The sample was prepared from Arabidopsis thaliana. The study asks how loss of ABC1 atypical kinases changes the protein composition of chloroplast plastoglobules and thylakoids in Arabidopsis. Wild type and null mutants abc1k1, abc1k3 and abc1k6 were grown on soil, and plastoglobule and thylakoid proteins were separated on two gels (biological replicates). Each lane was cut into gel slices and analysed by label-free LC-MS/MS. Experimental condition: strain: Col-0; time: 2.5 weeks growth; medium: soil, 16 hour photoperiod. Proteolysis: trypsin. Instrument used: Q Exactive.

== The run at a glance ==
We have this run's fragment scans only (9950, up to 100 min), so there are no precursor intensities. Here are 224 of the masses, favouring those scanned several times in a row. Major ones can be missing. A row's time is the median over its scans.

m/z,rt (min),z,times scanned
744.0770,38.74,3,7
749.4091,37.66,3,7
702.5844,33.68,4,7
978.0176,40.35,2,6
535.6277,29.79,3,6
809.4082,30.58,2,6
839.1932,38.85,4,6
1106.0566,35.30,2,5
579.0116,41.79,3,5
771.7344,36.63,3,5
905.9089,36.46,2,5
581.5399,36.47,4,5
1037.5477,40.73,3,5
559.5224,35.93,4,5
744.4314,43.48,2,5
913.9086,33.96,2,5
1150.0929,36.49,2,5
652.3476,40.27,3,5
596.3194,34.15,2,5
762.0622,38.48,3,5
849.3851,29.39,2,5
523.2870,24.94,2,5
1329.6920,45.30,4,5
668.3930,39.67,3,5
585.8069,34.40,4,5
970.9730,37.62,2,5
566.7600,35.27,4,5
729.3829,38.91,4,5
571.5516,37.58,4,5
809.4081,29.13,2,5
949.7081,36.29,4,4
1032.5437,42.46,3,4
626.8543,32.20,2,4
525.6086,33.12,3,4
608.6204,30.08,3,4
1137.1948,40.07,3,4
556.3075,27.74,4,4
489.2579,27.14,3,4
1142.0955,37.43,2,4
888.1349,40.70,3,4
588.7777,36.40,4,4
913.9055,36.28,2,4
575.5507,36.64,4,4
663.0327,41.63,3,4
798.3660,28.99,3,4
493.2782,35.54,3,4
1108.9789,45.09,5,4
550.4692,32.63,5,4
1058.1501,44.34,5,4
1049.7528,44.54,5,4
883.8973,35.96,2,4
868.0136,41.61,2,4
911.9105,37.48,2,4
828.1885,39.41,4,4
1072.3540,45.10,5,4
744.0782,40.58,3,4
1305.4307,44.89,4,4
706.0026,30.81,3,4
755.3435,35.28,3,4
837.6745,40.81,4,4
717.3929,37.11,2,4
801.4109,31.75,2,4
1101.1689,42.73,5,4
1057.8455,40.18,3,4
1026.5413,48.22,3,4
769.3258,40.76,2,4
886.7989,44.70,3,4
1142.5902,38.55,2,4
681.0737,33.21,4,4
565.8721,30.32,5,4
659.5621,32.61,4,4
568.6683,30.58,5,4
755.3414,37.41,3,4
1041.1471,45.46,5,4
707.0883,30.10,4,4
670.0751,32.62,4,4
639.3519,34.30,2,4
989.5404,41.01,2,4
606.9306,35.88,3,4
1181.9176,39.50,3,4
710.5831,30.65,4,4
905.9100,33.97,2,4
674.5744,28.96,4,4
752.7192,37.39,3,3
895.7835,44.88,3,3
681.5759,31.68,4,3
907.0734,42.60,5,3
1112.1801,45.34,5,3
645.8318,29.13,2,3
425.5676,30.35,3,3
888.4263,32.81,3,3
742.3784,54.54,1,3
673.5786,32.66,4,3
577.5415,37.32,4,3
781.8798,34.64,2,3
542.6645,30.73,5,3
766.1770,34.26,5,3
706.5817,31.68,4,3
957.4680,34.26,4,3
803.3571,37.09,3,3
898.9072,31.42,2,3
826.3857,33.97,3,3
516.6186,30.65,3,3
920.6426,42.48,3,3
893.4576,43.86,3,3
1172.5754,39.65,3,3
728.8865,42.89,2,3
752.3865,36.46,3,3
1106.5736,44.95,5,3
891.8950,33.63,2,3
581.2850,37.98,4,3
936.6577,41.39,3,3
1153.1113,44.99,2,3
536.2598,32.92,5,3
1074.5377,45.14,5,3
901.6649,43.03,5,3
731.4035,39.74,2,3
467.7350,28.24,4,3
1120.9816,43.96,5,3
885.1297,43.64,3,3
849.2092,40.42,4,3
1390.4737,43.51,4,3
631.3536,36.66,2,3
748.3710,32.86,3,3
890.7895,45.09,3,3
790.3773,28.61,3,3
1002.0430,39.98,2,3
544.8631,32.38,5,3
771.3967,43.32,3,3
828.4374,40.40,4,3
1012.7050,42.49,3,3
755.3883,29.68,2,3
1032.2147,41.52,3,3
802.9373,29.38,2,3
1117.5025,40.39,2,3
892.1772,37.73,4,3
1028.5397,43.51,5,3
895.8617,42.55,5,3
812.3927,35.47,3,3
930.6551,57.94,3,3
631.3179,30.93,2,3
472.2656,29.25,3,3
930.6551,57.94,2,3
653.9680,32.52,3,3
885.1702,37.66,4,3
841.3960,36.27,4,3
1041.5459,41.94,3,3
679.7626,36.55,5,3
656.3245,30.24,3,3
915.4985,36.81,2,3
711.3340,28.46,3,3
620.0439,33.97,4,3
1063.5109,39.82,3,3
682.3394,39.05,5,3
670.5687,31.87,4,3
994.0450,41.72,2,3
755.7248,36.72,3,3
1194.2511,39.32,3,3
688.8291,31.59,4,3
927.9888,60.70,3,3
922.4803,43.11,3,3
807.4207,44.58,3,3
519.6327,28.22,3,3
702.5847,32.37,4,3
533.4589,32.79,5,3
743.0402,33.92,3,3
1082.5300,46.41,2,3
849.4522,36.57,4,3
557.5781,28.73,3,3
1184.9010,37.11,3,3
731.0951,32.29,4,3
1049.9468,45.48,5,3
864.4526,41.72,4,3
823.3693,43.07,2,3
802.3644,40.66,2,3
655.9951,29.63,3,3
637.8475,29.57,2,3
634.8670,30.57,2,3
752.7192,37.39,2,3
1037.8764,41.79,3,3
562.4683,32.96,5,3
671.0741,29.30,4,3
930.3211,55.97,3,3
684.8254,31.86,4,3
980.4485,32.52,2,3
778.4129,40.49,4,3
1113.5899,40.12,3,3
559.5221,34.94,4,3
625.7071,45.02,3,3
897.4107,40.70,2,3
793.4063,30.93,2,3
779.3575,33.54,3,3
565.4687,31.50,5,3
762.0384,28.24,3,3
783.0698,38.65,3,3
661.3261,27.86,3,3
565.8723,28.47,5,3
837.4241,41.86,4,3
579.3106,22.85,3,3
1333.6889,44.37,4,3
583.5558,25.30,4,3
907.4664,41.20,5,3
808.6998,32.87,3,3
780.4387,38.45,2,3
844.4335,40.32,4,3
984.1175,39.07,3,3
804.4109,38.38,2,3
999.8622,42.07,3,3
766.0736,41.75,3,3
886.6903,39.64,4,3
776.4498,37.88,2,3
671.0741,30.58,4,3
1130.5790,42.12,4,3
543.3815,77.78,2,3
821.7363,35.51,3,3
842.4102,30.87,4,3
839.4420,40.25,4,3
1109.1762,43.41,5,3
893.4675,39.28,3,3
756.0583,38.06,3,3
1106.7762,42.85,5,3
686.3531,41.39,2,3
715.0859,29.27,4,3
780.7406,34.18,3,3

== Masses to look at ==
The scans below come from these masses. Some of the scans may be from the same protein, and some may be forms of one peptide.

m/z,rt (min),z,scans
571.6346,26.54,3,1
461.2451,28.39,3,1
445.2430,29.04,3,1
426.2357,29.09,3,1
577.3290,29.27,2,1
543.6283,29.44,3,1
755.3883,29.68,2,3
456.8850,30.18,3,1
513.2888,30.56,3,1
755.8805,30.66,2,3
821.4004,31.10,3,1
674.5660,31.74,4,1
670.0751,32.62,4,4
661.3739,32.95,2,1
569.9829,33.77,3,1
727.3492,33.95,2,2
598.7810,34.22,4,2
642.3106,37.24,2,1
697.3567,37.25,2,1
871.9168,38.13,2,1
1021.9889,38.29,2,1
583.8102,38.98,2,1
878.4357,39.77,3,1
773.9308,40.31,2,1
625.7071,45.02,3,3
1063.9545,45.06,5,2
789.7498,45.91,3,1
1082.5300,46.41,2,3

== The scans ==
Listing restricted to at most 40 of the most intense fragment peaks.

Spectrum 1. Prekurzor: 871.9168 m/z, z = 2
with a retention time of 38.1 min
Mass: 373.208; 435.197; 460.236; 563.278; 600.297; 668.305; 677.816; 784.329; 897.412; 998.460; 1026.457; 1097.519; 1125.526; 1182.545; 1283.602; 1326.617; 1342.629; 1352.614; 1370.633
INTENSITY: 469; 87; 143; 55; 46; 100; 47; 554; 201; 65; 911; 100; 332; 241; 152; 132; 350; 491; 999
Best match: RYDSFDIEVGTSPLGS, 0.99
Fragment annotation: 373.208 = y4, 435.197 = b3, 460.236 = y5, 600.297 = y7-H2O, 784.329 = b6, 897.412 = b7, 998.460 = a8, 1026.457 = b8, 1125.526 = b9, 1182.545 = b10, 1283.602 = b11, 1342.629 = a12, 1352.614 = b12-H2O, 1370.633 = b12

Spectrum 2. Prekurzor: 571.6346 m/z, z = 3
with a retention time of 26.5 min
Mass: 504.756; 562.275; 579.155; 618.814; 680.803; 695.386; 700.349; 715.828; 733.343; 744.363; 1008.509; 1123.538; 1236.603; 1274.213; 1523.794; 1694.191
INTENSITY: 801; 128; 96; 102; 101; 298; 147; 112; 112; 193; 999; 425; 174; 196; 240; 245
Best match: ILSYLDPSEPK[Carbamidomethyl]HEK, 0.20 / ILSYLDPSEPKH[Carbamidomethyl]EK, 0.15 / anything else, 0.65
Positional isomers that this scan does not fully resolve.
Fragment annotation for the leading candidate: 504.756 = y8²⁺, 562.275 = y9²⁺, 618.814 = y10²⁺, 695.386 = y5, 700.349 = y11²⁺, 1008.509 = y8, 1123.538 = y9, 1236.603 = y10

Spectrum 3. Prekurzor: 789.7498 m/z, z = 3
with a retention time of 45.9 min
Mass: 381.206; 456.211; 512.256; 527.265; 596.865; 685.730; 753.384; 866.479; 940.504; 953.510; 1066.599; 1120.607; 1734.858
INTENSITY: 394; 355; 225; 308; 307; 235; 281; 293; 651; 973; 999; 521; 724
Best match: TVTDAPPFNASSIISLQLMFSK, 0.90
Fragment annotation: 381.206 = y3, 512.256 = y4, 753.384 = y6, 866.479 = y7, 940.504 = y17²⁺, 953.510 = y8, 1066.599 = y9

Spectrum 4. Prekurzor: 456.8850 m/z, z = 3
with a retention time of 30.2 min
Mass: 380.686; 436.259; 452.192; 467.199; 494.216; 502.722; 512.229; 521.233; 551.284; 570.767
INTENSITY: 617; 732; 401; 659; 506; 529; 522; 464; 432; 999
Best match: DLVIESHDAAFK plus an aluminium ion in place of three protons (+23.958 Da), site not determined, 0.40 / anything else, 0.60
Fragment annotation: 436.259 = y4, 467.199 = b8²⁺, 502.722 = b9²⁺, 512.229 = y9-H2O²⁺, 521.233 = y9²⁺, 551.284 = y5, 570.767 = y10²⁺

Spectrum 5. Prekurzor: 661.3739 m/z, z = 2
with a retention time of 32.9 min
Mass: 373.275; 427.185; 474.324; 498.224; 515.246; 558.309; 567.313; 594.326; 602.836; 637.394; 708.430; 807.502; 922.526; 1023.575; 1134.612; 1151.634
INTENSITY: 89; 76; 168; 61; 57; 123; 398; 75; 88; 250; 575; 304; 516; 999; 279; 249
Best match: VAQTDVAYTLIK, 0.99
Fragment annotation: 498.224 = b5-NH3, 515.246 = b5, 567.313 = y10-H2O²⁺, 602.836 = y11-H2O²⁺, 637.394 = y5, 708.430 = y6, 807.502 = y7, 922.526 = y8, 1023.575 = y9, 1134.612 = y10-NH3, 1151.634 = y10

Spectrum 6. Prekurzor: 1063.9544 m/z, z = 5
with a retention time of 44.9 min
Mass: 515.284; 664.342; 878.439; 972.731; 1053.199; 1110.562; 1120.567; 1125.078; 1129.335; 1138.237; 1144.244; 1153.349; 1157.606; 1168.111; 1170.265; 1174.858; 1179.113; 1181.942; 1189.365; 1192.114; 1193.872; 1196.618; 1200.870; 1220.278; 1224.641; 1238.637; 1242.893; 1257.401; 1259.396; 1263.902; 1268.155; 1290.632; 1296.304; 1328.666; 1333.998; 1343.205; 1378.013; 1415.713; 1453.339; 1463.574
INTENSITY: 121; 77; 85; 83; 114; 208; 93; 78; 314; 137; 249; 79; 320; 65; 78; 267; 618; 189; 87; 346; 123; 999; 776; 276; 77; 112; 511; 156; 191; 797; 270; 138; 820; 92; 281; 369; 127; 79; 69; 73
Best match: none found

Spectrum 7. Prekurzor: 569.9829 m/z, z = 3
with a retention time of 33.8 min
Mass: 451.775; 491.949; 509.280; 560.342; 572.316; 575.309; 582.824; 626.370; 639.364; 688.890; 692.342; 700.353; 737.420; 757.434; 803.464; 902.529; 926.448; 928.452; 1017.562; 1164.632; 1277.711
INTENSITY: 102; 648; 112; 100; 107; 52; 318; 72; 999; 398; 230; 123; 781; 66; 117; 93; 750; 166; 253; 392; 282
Best match: SFPVLFDVDKVEK[Carbamidomethyl]K, 0.55 / SFPVLFDVDKVE[Carbamidomethyl]KK, 0.05 / SFPVLFDVDKVEKK[Carbamidomethyl], 0.05 / SFPVLFDVDK[Carbamidomethyl]VEKK, 0.05 / anything else, 0.30
Positional isomers that this scan does not fully resolve.
Fragment annotation for the leading candidate: 451.775 = y7²⁺, 491.949 = y12³⁺, 509.280 = y8²⁺, 560.342 = y4, 582.824 = y9²⁺, 639.364 = y10²⁺, 688.890 = y11²⁺, 737.420 = y12²⁺, 803.464 = y6, 902.529 = y7, 1017.562 = y8, 1164.632 = y9, 1277.711 = y10

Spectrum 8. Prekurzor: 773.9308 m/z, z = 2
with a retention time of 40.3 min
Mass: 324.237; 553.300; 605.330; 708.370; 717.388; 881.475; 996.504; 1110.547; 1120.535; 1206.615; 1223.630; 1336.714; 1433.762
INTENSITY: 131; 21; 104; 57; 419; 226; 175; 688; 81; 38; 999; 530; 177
Best match: IPILNDYITEVTR, 0.99
Fragment annotation: 553.300 = int(PILND), 605.330 = y5, 717.388 = y12²⁺, 881.475 = y7, 996.504 = y8, 1110.547 = y9, 1223.630 = y10, 1336.714 = y11, 1433.762 = y12

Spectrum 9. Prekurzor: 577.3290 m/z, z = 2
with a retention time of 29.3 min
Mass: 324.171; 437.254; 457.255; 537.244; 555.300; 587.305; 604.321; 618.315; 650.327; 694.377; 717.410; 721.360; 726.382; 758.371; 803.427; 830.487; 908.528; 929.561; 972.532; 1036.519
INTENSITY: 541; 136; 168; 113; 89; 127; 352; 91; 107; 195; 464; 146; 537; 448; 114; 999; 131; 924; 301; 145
Best match: SHVLLFPGGAR, 0.99
Fragment annotation: 324.171 = b3, 437.254 = b4, 457.255 = y5, 587.305 = y6-NH3, 604.321 = y6, 717.410 = y7, 830.487 = y8, 929.561 = y9

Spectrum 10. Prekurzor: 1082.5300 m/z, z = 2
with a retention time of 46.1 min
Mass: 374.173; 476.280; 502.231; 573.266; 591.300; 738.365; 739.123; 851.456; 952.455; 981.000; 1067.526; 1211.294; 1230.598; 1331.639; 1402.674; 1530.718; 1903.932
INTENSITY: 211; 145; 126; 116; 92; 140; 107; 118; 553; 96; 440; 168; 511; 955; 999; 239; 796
Best match: IFPEFQATYSELFDSLEK, 0.99
Fragment annotation: 374.173 = int(FPE), 476.280 = y4, 502.231 = int(PEFQ), 573.266 = int(PEFQA), 591.300 = y5, 738.365 = y6, 851.456 = y7, 952.455 = y16²⁺, 1067.526 = y9, 1230.598 = y10, 1331.639 = y11, 1402.674 = y12, 1530.718 = y13, 1903.932 = y16

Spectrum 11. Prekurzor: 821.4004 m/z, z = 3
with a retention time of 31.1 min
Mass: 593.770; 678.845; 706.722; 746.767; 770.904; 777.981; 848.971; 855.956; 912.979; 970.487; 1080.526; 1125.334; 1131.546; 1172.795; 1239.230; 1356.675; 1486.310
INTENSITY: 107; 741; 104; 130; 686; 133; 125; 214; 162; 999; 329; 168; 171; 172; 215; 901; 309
Best match: GGSTGYDNAVALPAGGRGDEEELVK, 0.90
Fragment annotation: 678.845 = y13²⁺, 770.904 = y15²⁺, 855.956 = y17²⁺, 912.979 = y18²⁺, 970.487 = y19²⁺, 1080.526 = y21²⁺, 1131.546 = y10, 1356.675 = y13

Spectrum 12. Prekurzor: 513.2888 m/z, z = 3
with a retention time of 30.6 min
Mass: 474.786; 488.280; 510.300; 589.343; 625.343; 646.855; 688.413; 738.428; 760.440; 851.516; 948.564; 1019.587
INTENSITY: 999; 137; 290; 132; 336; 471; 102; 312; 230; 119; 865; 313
Best match: NLQYAPLLHQVNK, 0.99
Fragment annotation: 474.786 = y8²⁺, 488.280 = y4, 510.300 = y9²⁺, 589.343 = int(PLLHQ), 625.343 = y5, 688.413 = int(PLLHQV), 738.428 = y6, 851.516 = y7, 948.564 = y8, 1019.587 = y9

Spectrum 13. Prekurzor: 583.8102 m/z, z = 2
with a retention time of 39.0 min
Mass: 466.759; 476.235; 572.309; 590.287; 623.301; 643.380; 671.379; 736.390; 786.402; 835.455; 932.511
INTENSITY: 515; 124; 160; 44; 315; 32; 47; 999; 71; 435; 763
Best match: SFPVLFDVDK, 0.99
Fragment annotation: 466.759 = y8²⁺, 476.235 = y4, 572.309 = int(PVLFD), 623.301 = y5, 671.379 = int(PVLFDV), 736.390 = y6, 835.455 = y7, 932.511 = y8

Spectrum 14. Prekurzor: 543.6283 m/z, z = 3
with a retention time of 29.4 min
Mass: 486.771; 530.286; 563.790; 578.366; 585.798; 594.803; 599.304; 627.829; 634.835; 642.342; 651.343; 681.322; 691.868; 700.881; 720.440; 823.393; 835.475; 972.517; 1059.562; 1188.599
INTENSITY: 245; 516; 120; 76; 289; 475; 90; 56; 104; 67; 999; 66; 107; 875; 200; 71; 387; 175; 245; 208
Best match: DLVIESHDAAFK[Carbamidomethyl]VK, 0.65 / DLVIESHDAAFKVK[Carbamidomethyl], 0.05 / anything else, 0.30
Positional isomers that this scan does not fully resolve.
Fragment annotation for the leading candidate: 486.771 = y8²⁺, 530.286 = y9²⁺, 578.366 = y4, 585.798 = y10-H2O²⁺, 594.803 = y10²⁺, 642.342 = y11-H2O²⁺, 651.343 = y11²⁺, 691.868 = y12-H2O²⁺, 700.881 = y12²⁺, 720.440 = y6, 835.475 = y7, 972.517 = y8, 1059.562 = y9, 1188.599 = y10

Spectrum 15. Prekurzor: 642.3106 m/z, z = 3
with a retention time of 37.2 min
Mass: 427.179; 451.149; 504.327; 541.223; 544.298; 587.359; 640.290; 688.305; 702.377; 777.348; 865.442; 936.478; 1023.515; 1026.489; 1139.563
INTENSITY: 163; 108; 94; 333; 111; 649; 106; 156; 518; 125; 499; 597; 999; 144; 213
Best match: NFPEAENVSAYDGLELR with an M+1 precursor, 0.90
Fragment annotation: 541.223 = int(PEAEN), 587.359 = y5, 688.305 = b6, 702.377 = y6, 865.442 = y7, 936.478 = y8, 1023.515 = y9

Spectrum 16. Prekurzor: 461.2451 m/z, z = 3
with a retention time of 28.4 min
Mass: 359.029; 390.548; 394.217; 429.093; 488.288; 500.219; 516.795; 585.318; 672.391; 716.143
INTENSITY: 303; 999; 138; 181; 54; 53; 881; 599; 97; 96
Best match: DPHGFRPLVMGR, 0.90
Fragment annotation: 390.548 = y10³⁺, 488.288 = y8²⁺, 516.795 = y9²⁺, 585.318 = y10²⁺, 672.391 = y6

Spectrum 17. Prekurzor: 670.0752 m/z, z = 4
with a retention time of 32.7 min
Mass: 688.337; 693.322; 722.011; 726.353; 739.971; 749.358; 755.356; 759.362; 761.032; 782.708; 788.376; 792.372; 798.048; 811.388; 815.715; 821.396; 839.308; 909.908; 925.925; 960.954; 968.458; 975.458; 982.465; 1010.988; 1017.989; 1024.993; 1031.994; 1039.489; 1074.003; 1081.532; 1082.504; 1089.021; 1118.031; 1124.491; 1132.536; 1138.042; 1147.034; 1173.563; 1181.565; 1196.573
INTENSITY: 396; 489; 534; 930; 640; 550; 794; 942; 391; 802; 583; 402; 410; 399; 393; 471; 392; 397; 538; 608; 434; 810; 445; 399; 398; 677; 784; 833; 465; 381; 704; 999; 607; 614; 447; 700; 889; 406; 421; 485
Best match: unknown

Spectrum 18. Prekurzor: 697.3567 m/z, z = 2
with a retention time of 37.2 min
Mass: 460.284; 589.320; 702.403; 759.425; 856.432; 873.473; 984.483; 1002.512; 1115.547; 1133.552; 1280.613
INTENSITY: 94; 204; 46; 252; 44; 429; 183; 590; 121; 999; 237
Best match: LFMENGIEELAK, 0.99
Fragment annotation: 589.320 = y5, 702.403 = y6, 759.425 = y7, 873.473 = y8, 1002.512 = y9, 1115.547 = y10-H2O, 1133.552 = y10, 1280.613 = y11

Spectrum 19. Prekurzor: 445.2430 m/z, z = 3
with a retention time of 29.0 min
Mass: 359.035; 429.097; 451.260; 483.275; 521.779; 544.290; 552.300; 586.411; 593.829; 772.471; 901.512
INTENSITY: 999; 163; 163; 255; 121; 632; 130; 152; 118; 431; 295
Best match: FVGEEGEK[Carbamidomethyl]LLR, 0.70 / anything else, 0.30
Fragment annotation: 451.260 = y7²⁺, 544.290 = y9²⁺, 586.411 = y4, 593.829 = y10²⁺, 772.471 = y6, 901.512 = y7

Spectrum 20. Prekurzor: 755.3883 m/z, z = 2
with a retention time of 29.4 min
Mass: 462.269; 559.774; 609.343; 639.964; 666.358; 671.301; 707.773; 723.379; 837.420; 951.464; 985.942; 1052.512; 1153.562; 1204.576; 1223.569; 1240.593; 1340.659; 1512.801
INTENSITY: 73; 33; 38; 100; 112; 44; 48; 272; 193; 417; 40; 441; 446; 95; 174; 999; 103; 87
Best match: GIVSTTNNGGFTSVR, 0.99
Fragment annotation: 462.269 = y4, 609.343 = y5, 666.358 = y6, 723.379 = y7, 837.420 = y8, 951.464 = y9, 1052.512 = y10, 1153.562 = y11, 1223.569 = y12-NH3, 1240.593 = y12

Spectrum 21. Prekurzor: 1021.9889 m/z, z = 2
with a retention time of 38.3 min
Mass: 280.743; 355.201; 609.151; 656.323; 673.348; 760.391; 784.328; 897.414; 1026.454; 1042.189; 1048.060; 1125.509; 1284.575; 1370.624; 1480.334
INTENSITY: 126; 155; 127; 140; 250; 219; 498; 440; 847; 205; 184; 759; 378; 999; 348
Relative to scan 1, the neutral mass is about 300.14 Da heavier. Shared peaks include that scan's b6, b7, b8, b9 and b12. Moved by the same mass: scan 1's y4 to 673.348 (y7 here), y5 to 760.391 (y8 here).
Best match: RYDSFDIEVGTSPLGSSVN, 0.90
Fragment annotation: 355.201 = int(SPLG), 656.323 = y7-NH3, 673.348 = y7, 760.391 = y8, 784.328 = b6, 897.414 = b7, 1026.454 = b8, 1125.509 = b9, 1370.624 = b12

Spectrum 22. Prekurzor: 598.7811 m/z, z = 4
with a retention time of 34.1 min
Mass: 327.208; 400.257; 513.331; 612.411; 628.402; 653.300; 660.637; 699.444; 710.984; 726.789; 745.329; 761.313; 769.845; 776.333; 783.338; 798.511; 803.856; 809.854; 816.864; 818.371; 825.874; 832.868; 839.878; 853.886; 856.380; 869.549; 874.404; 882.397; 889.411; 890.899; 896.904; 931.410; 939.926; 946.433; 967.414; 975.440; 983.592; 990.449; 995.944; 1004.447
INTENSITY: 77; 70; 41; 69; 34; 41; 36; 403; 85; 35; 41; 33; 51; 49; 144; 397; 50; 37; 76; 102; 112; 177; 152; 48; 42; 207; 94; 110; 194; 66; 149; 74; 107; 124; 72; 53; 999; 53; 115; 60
Best match: unidentified

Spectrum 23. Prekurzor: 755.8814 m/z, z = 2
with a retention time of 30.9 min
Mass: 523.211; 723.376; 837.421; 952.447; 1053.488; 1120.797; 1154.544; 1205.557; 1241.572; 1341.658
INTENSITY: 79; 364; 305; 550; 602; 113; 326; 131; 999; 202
Against scan 20, the neutral mass is about 0.99 Da heavier. Shared peaks include that scan's y7 and y8. Moved by the same mass: that scan's y9 to 952.447, y10 to 1053.488, y11 to 1154.544, y12 to 1241.572.
Best match: GIVSTTN[Deamidated]NGGFTSVR, 0.75 / GIVSTTNN[Deamidated]GGFTSVR, 0.15
Positional isomers that this scan does not fully resolve.
Fragment annotation for the leading candidate: 723.376 = y7, 837.421 = y8, 952.447 = y9, 1053.488 = y10, 1154.544 = y11, 1241.572 = y12

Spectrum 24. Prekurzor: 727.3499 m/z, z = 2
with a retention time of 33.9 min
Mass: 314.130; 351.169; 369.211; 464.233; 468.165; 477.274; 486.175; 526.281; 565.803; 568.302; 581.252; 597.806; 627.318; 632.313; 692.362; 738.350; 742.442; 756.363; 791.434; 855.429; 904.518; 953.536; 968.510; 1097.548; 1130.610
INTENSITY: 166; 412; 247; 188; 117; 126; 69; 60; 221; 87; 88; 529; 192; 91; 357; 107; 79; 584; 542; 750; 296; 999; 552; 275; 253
Best match: GDSPELVEYIGM[Oxidation]K, 0.99
Fragment annotation: 351.169 = y3, 468.165 = b5-H2O, 486.175 = b5, 565.803 = y10-CH4SO²⁺, 581.252 = b6-H2O, 597.806 = y10²⁺, 627.318 = y5, 632.313 = y11-H2O²⁺, 692.362 = y6-CH4SO, 738.350 = y6-H2O, 756.363 = y6, 791.434 = y7-CH4SO, 855.429 = y7, 904.518 = y8-CH4SO, 968.510 = y8, 1097.548 = y9, 1130.610 = y10-CH4SO

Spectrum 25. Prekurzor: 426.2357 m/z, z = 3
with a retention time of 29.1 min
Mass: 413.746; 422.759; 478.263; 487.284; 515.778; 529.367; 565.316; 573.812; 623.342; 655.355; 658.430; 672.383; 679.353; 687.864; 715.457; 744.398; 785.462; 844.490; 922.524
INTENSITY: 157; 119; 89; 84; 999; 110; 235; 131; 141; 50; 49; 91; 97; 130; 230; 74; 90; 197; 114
Best match: FVGEEGEKLLR, 0.99
Fragment annotation: 413.746 = y7-H2O²⁺, 478.263 = y8-H2O²⁺, 515.778 = y9²⁺, 565.316 = y10²⁺, 658.430 = y5, 715.457 = y6, 844.490 = y7

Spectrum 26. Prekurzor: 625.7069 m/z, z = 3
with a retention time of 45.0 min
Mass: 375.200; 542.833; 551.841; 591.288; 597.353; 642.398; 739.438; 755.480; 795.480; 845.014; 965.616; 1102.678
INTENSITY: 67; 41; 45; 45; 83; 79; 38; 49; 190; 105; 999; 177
Best match: WVLFNLHPLLSIGLPR, 0.90
Fragment annotation: 542.833 = y10-H2O²⁺, 551.841 = y10²⁺, 642.398 = y6, 755.480 = y7, 795.480 = y14²⁺, 845.014 = y15²⁺, 965.616 = y9, 1102.678 = y10

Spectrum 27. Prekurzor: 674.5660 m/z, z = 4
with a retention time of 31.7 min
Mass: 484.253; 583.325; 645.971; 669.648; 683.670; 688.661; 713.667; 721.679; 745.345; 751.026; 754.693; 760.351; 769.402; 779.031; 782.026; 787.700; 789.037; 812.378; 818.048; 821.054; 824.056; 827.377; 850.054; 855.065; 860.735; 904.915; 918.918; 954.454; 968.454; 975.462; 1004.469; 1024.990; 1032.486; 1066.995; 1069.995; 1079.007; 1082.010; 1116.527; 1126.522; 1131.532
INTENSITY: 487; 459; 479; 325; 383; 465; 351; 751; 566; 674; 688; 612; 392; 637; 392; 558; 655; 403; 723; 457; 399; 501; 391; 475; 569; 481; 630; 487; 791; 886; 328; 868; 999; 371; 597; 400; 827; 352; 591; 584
Best match: not identified

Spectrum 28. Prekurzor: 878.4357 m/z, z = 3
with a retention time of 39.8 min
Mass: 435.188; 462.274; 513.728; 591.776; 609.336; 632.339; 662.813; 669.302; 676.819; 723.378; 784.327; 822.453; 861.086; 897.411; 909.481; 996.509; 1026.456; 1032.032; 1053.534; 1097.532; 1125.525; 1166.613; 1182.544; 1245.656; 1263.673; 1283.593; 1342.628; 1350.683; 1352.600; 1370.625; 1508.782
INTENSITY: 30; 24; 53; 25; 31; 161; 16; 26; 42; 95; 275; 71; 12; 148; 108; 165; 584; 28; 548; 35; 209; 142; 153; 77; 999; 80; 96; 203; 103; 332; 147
Compared with scan 21, this peptide measures about 590.32 Da heavier. The peaks in common include that scan's b6, b7, b8, b9 and b12. Moved by the same mass: scan 21's y7 to 1263.673 (y12 here).
Best match: RYDSFDIEVGTSPLGSSVNFSSLR, 0.99
Fragment annotation: 513.728 = b8²⁺, 591.776 = b10²⁺, 609.336 = y5, 632.339 = y12²⁺, 669.302 = b5, 723.378 = y6, 784.327 = b6, 822.453 = y7, 897.411 = b7, 909.481 = y8, 996.509 = y9, 1026.456 = b8, 1053.534 = y10, 1097.532 = a9, 1125.525 = b9, 1166.613 = y11, 1182.544 = b10, 1245.656 = y12-H2O, 1263.673 = y12, 1283.593 = b11, 1342.628 = a12, 1370.625 = b12, 1508.782 = y15

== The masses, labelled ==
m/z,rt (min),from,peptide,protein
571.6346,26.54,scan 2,ILSYLDPSEPK[Carbamidomethyl]HEK (only a guess),"CYP74A, if the peptide is right"
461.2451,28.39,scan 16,DPHGFRPLVMGR,ASE2
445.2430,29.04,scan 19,FVGEEGEK[Carbamidomethyl]LLR (uncertain),"CYP74A, if the peptide is right"
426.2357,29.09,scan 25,FVGEEGEKLLR,CYP74A
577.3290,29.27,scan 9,SHVLLFPGGAR,PES1
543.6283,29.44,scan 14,DLVIESHDAAFK[Carbamidomethyl]VK (uncertain),"CYP74A, if the peptide is right"
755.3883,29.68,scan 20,GIVSTTNNGGFTSVR,NAD(P)-binding Rossmann-fold superfamily protein (F4JRN8)
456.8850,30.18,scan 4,DLVIESHDAAFK with an aluminium ion in place of three protons (+23.958 Da) (unlocalised) (only a guess),"CYP74A, if the peptide is right"
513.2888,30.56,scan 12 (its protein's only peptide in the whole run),NLQYAPLLHQVNK,SET domain-containing protein (A0A654ECW4) (rests on one peptide)
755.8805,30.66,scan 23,GIVSTTN[Deamidated]NGGFTSVR (site uncertain),NAD(P)-binding Rossmann-fold superfamily protein (F4JRN8)
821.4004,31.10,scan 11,GGSTGYDNAVALPAGGRGDEEELVK,PSBO1
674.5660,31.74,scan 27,unknown,-
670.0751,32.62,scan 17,unknown,-
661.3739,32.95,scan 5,VAQTDVAYTLIK,PTAC16
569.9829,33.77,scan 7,SFPVLFDVDKVEK[Carbamidomethyl]K (uncertain),"CYP74A, if the peptide is right"
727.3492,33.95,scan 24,GDSPELVEYIGM[Oxidation]K,NAD(P)-binding Rossmann-fold superfamily protein (F4JRN8)
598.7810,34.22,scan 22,unknown,-
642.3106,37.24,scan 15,NFPEAENVSAYDGLELR with an M+1 precursor,NAD(P)-binding Rossmann-fold superfamily protein (F4JRN8)
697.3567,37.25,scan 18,LFMENGIEELAK,NIR1
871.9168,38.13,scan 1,RYDSFDIEVGTSPLGS,CYP74A
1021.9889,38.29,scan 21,RYDSFDIEVGTSPLGSSVN,CYP74A
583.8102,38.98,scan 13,SFPVLFDVDK,CYP74A
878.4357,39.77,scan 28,RYDSFDIEVGTSPLGSSVNFSSLR,CYP74A
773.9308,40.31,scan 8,IPILNDYITEVTR,PES1
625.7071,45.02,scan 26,WVLFNLHPLLSIGLPR,CYP74A
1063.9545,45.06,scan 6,unknown,-
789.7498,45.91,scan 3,TVTDAPPFNASSIISLQLMFSK,NAD(P)-binding Rossmann-fold superfamily protein (F4JRN8)
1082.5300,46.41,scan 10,IFPEFQATYSELFDSLEK,CYP74A

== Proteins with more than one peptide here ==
- Scans 1, 10, 13, 21, 25, 26 and 28: 7 peptides of Allene oxide synthase, chloroplastic (CYP74A, Q96242). These scans cover residues 121-130, 182-199, 246-261, 441-451 and 491-514 of its 518 residues. Scans 2, 4, 7, 14 and 19 may belong here too.
- Scans 3, 15, 20, 23 and 24: 4 peptides of NAD(P)-binding Rossmann-fold superfamily protein (At4g18810, F4JRN8). These scans cover residues 225-237, 302-316, 319-335 and 387-408 of its 627 residues.
- Scans 8 and 9: 2 peptides of Phytyl ester synthase 1, chloroplastic (PES1, Q9ZVN2). These scans cover residues 520-530 and 585-597 of its 704 residues.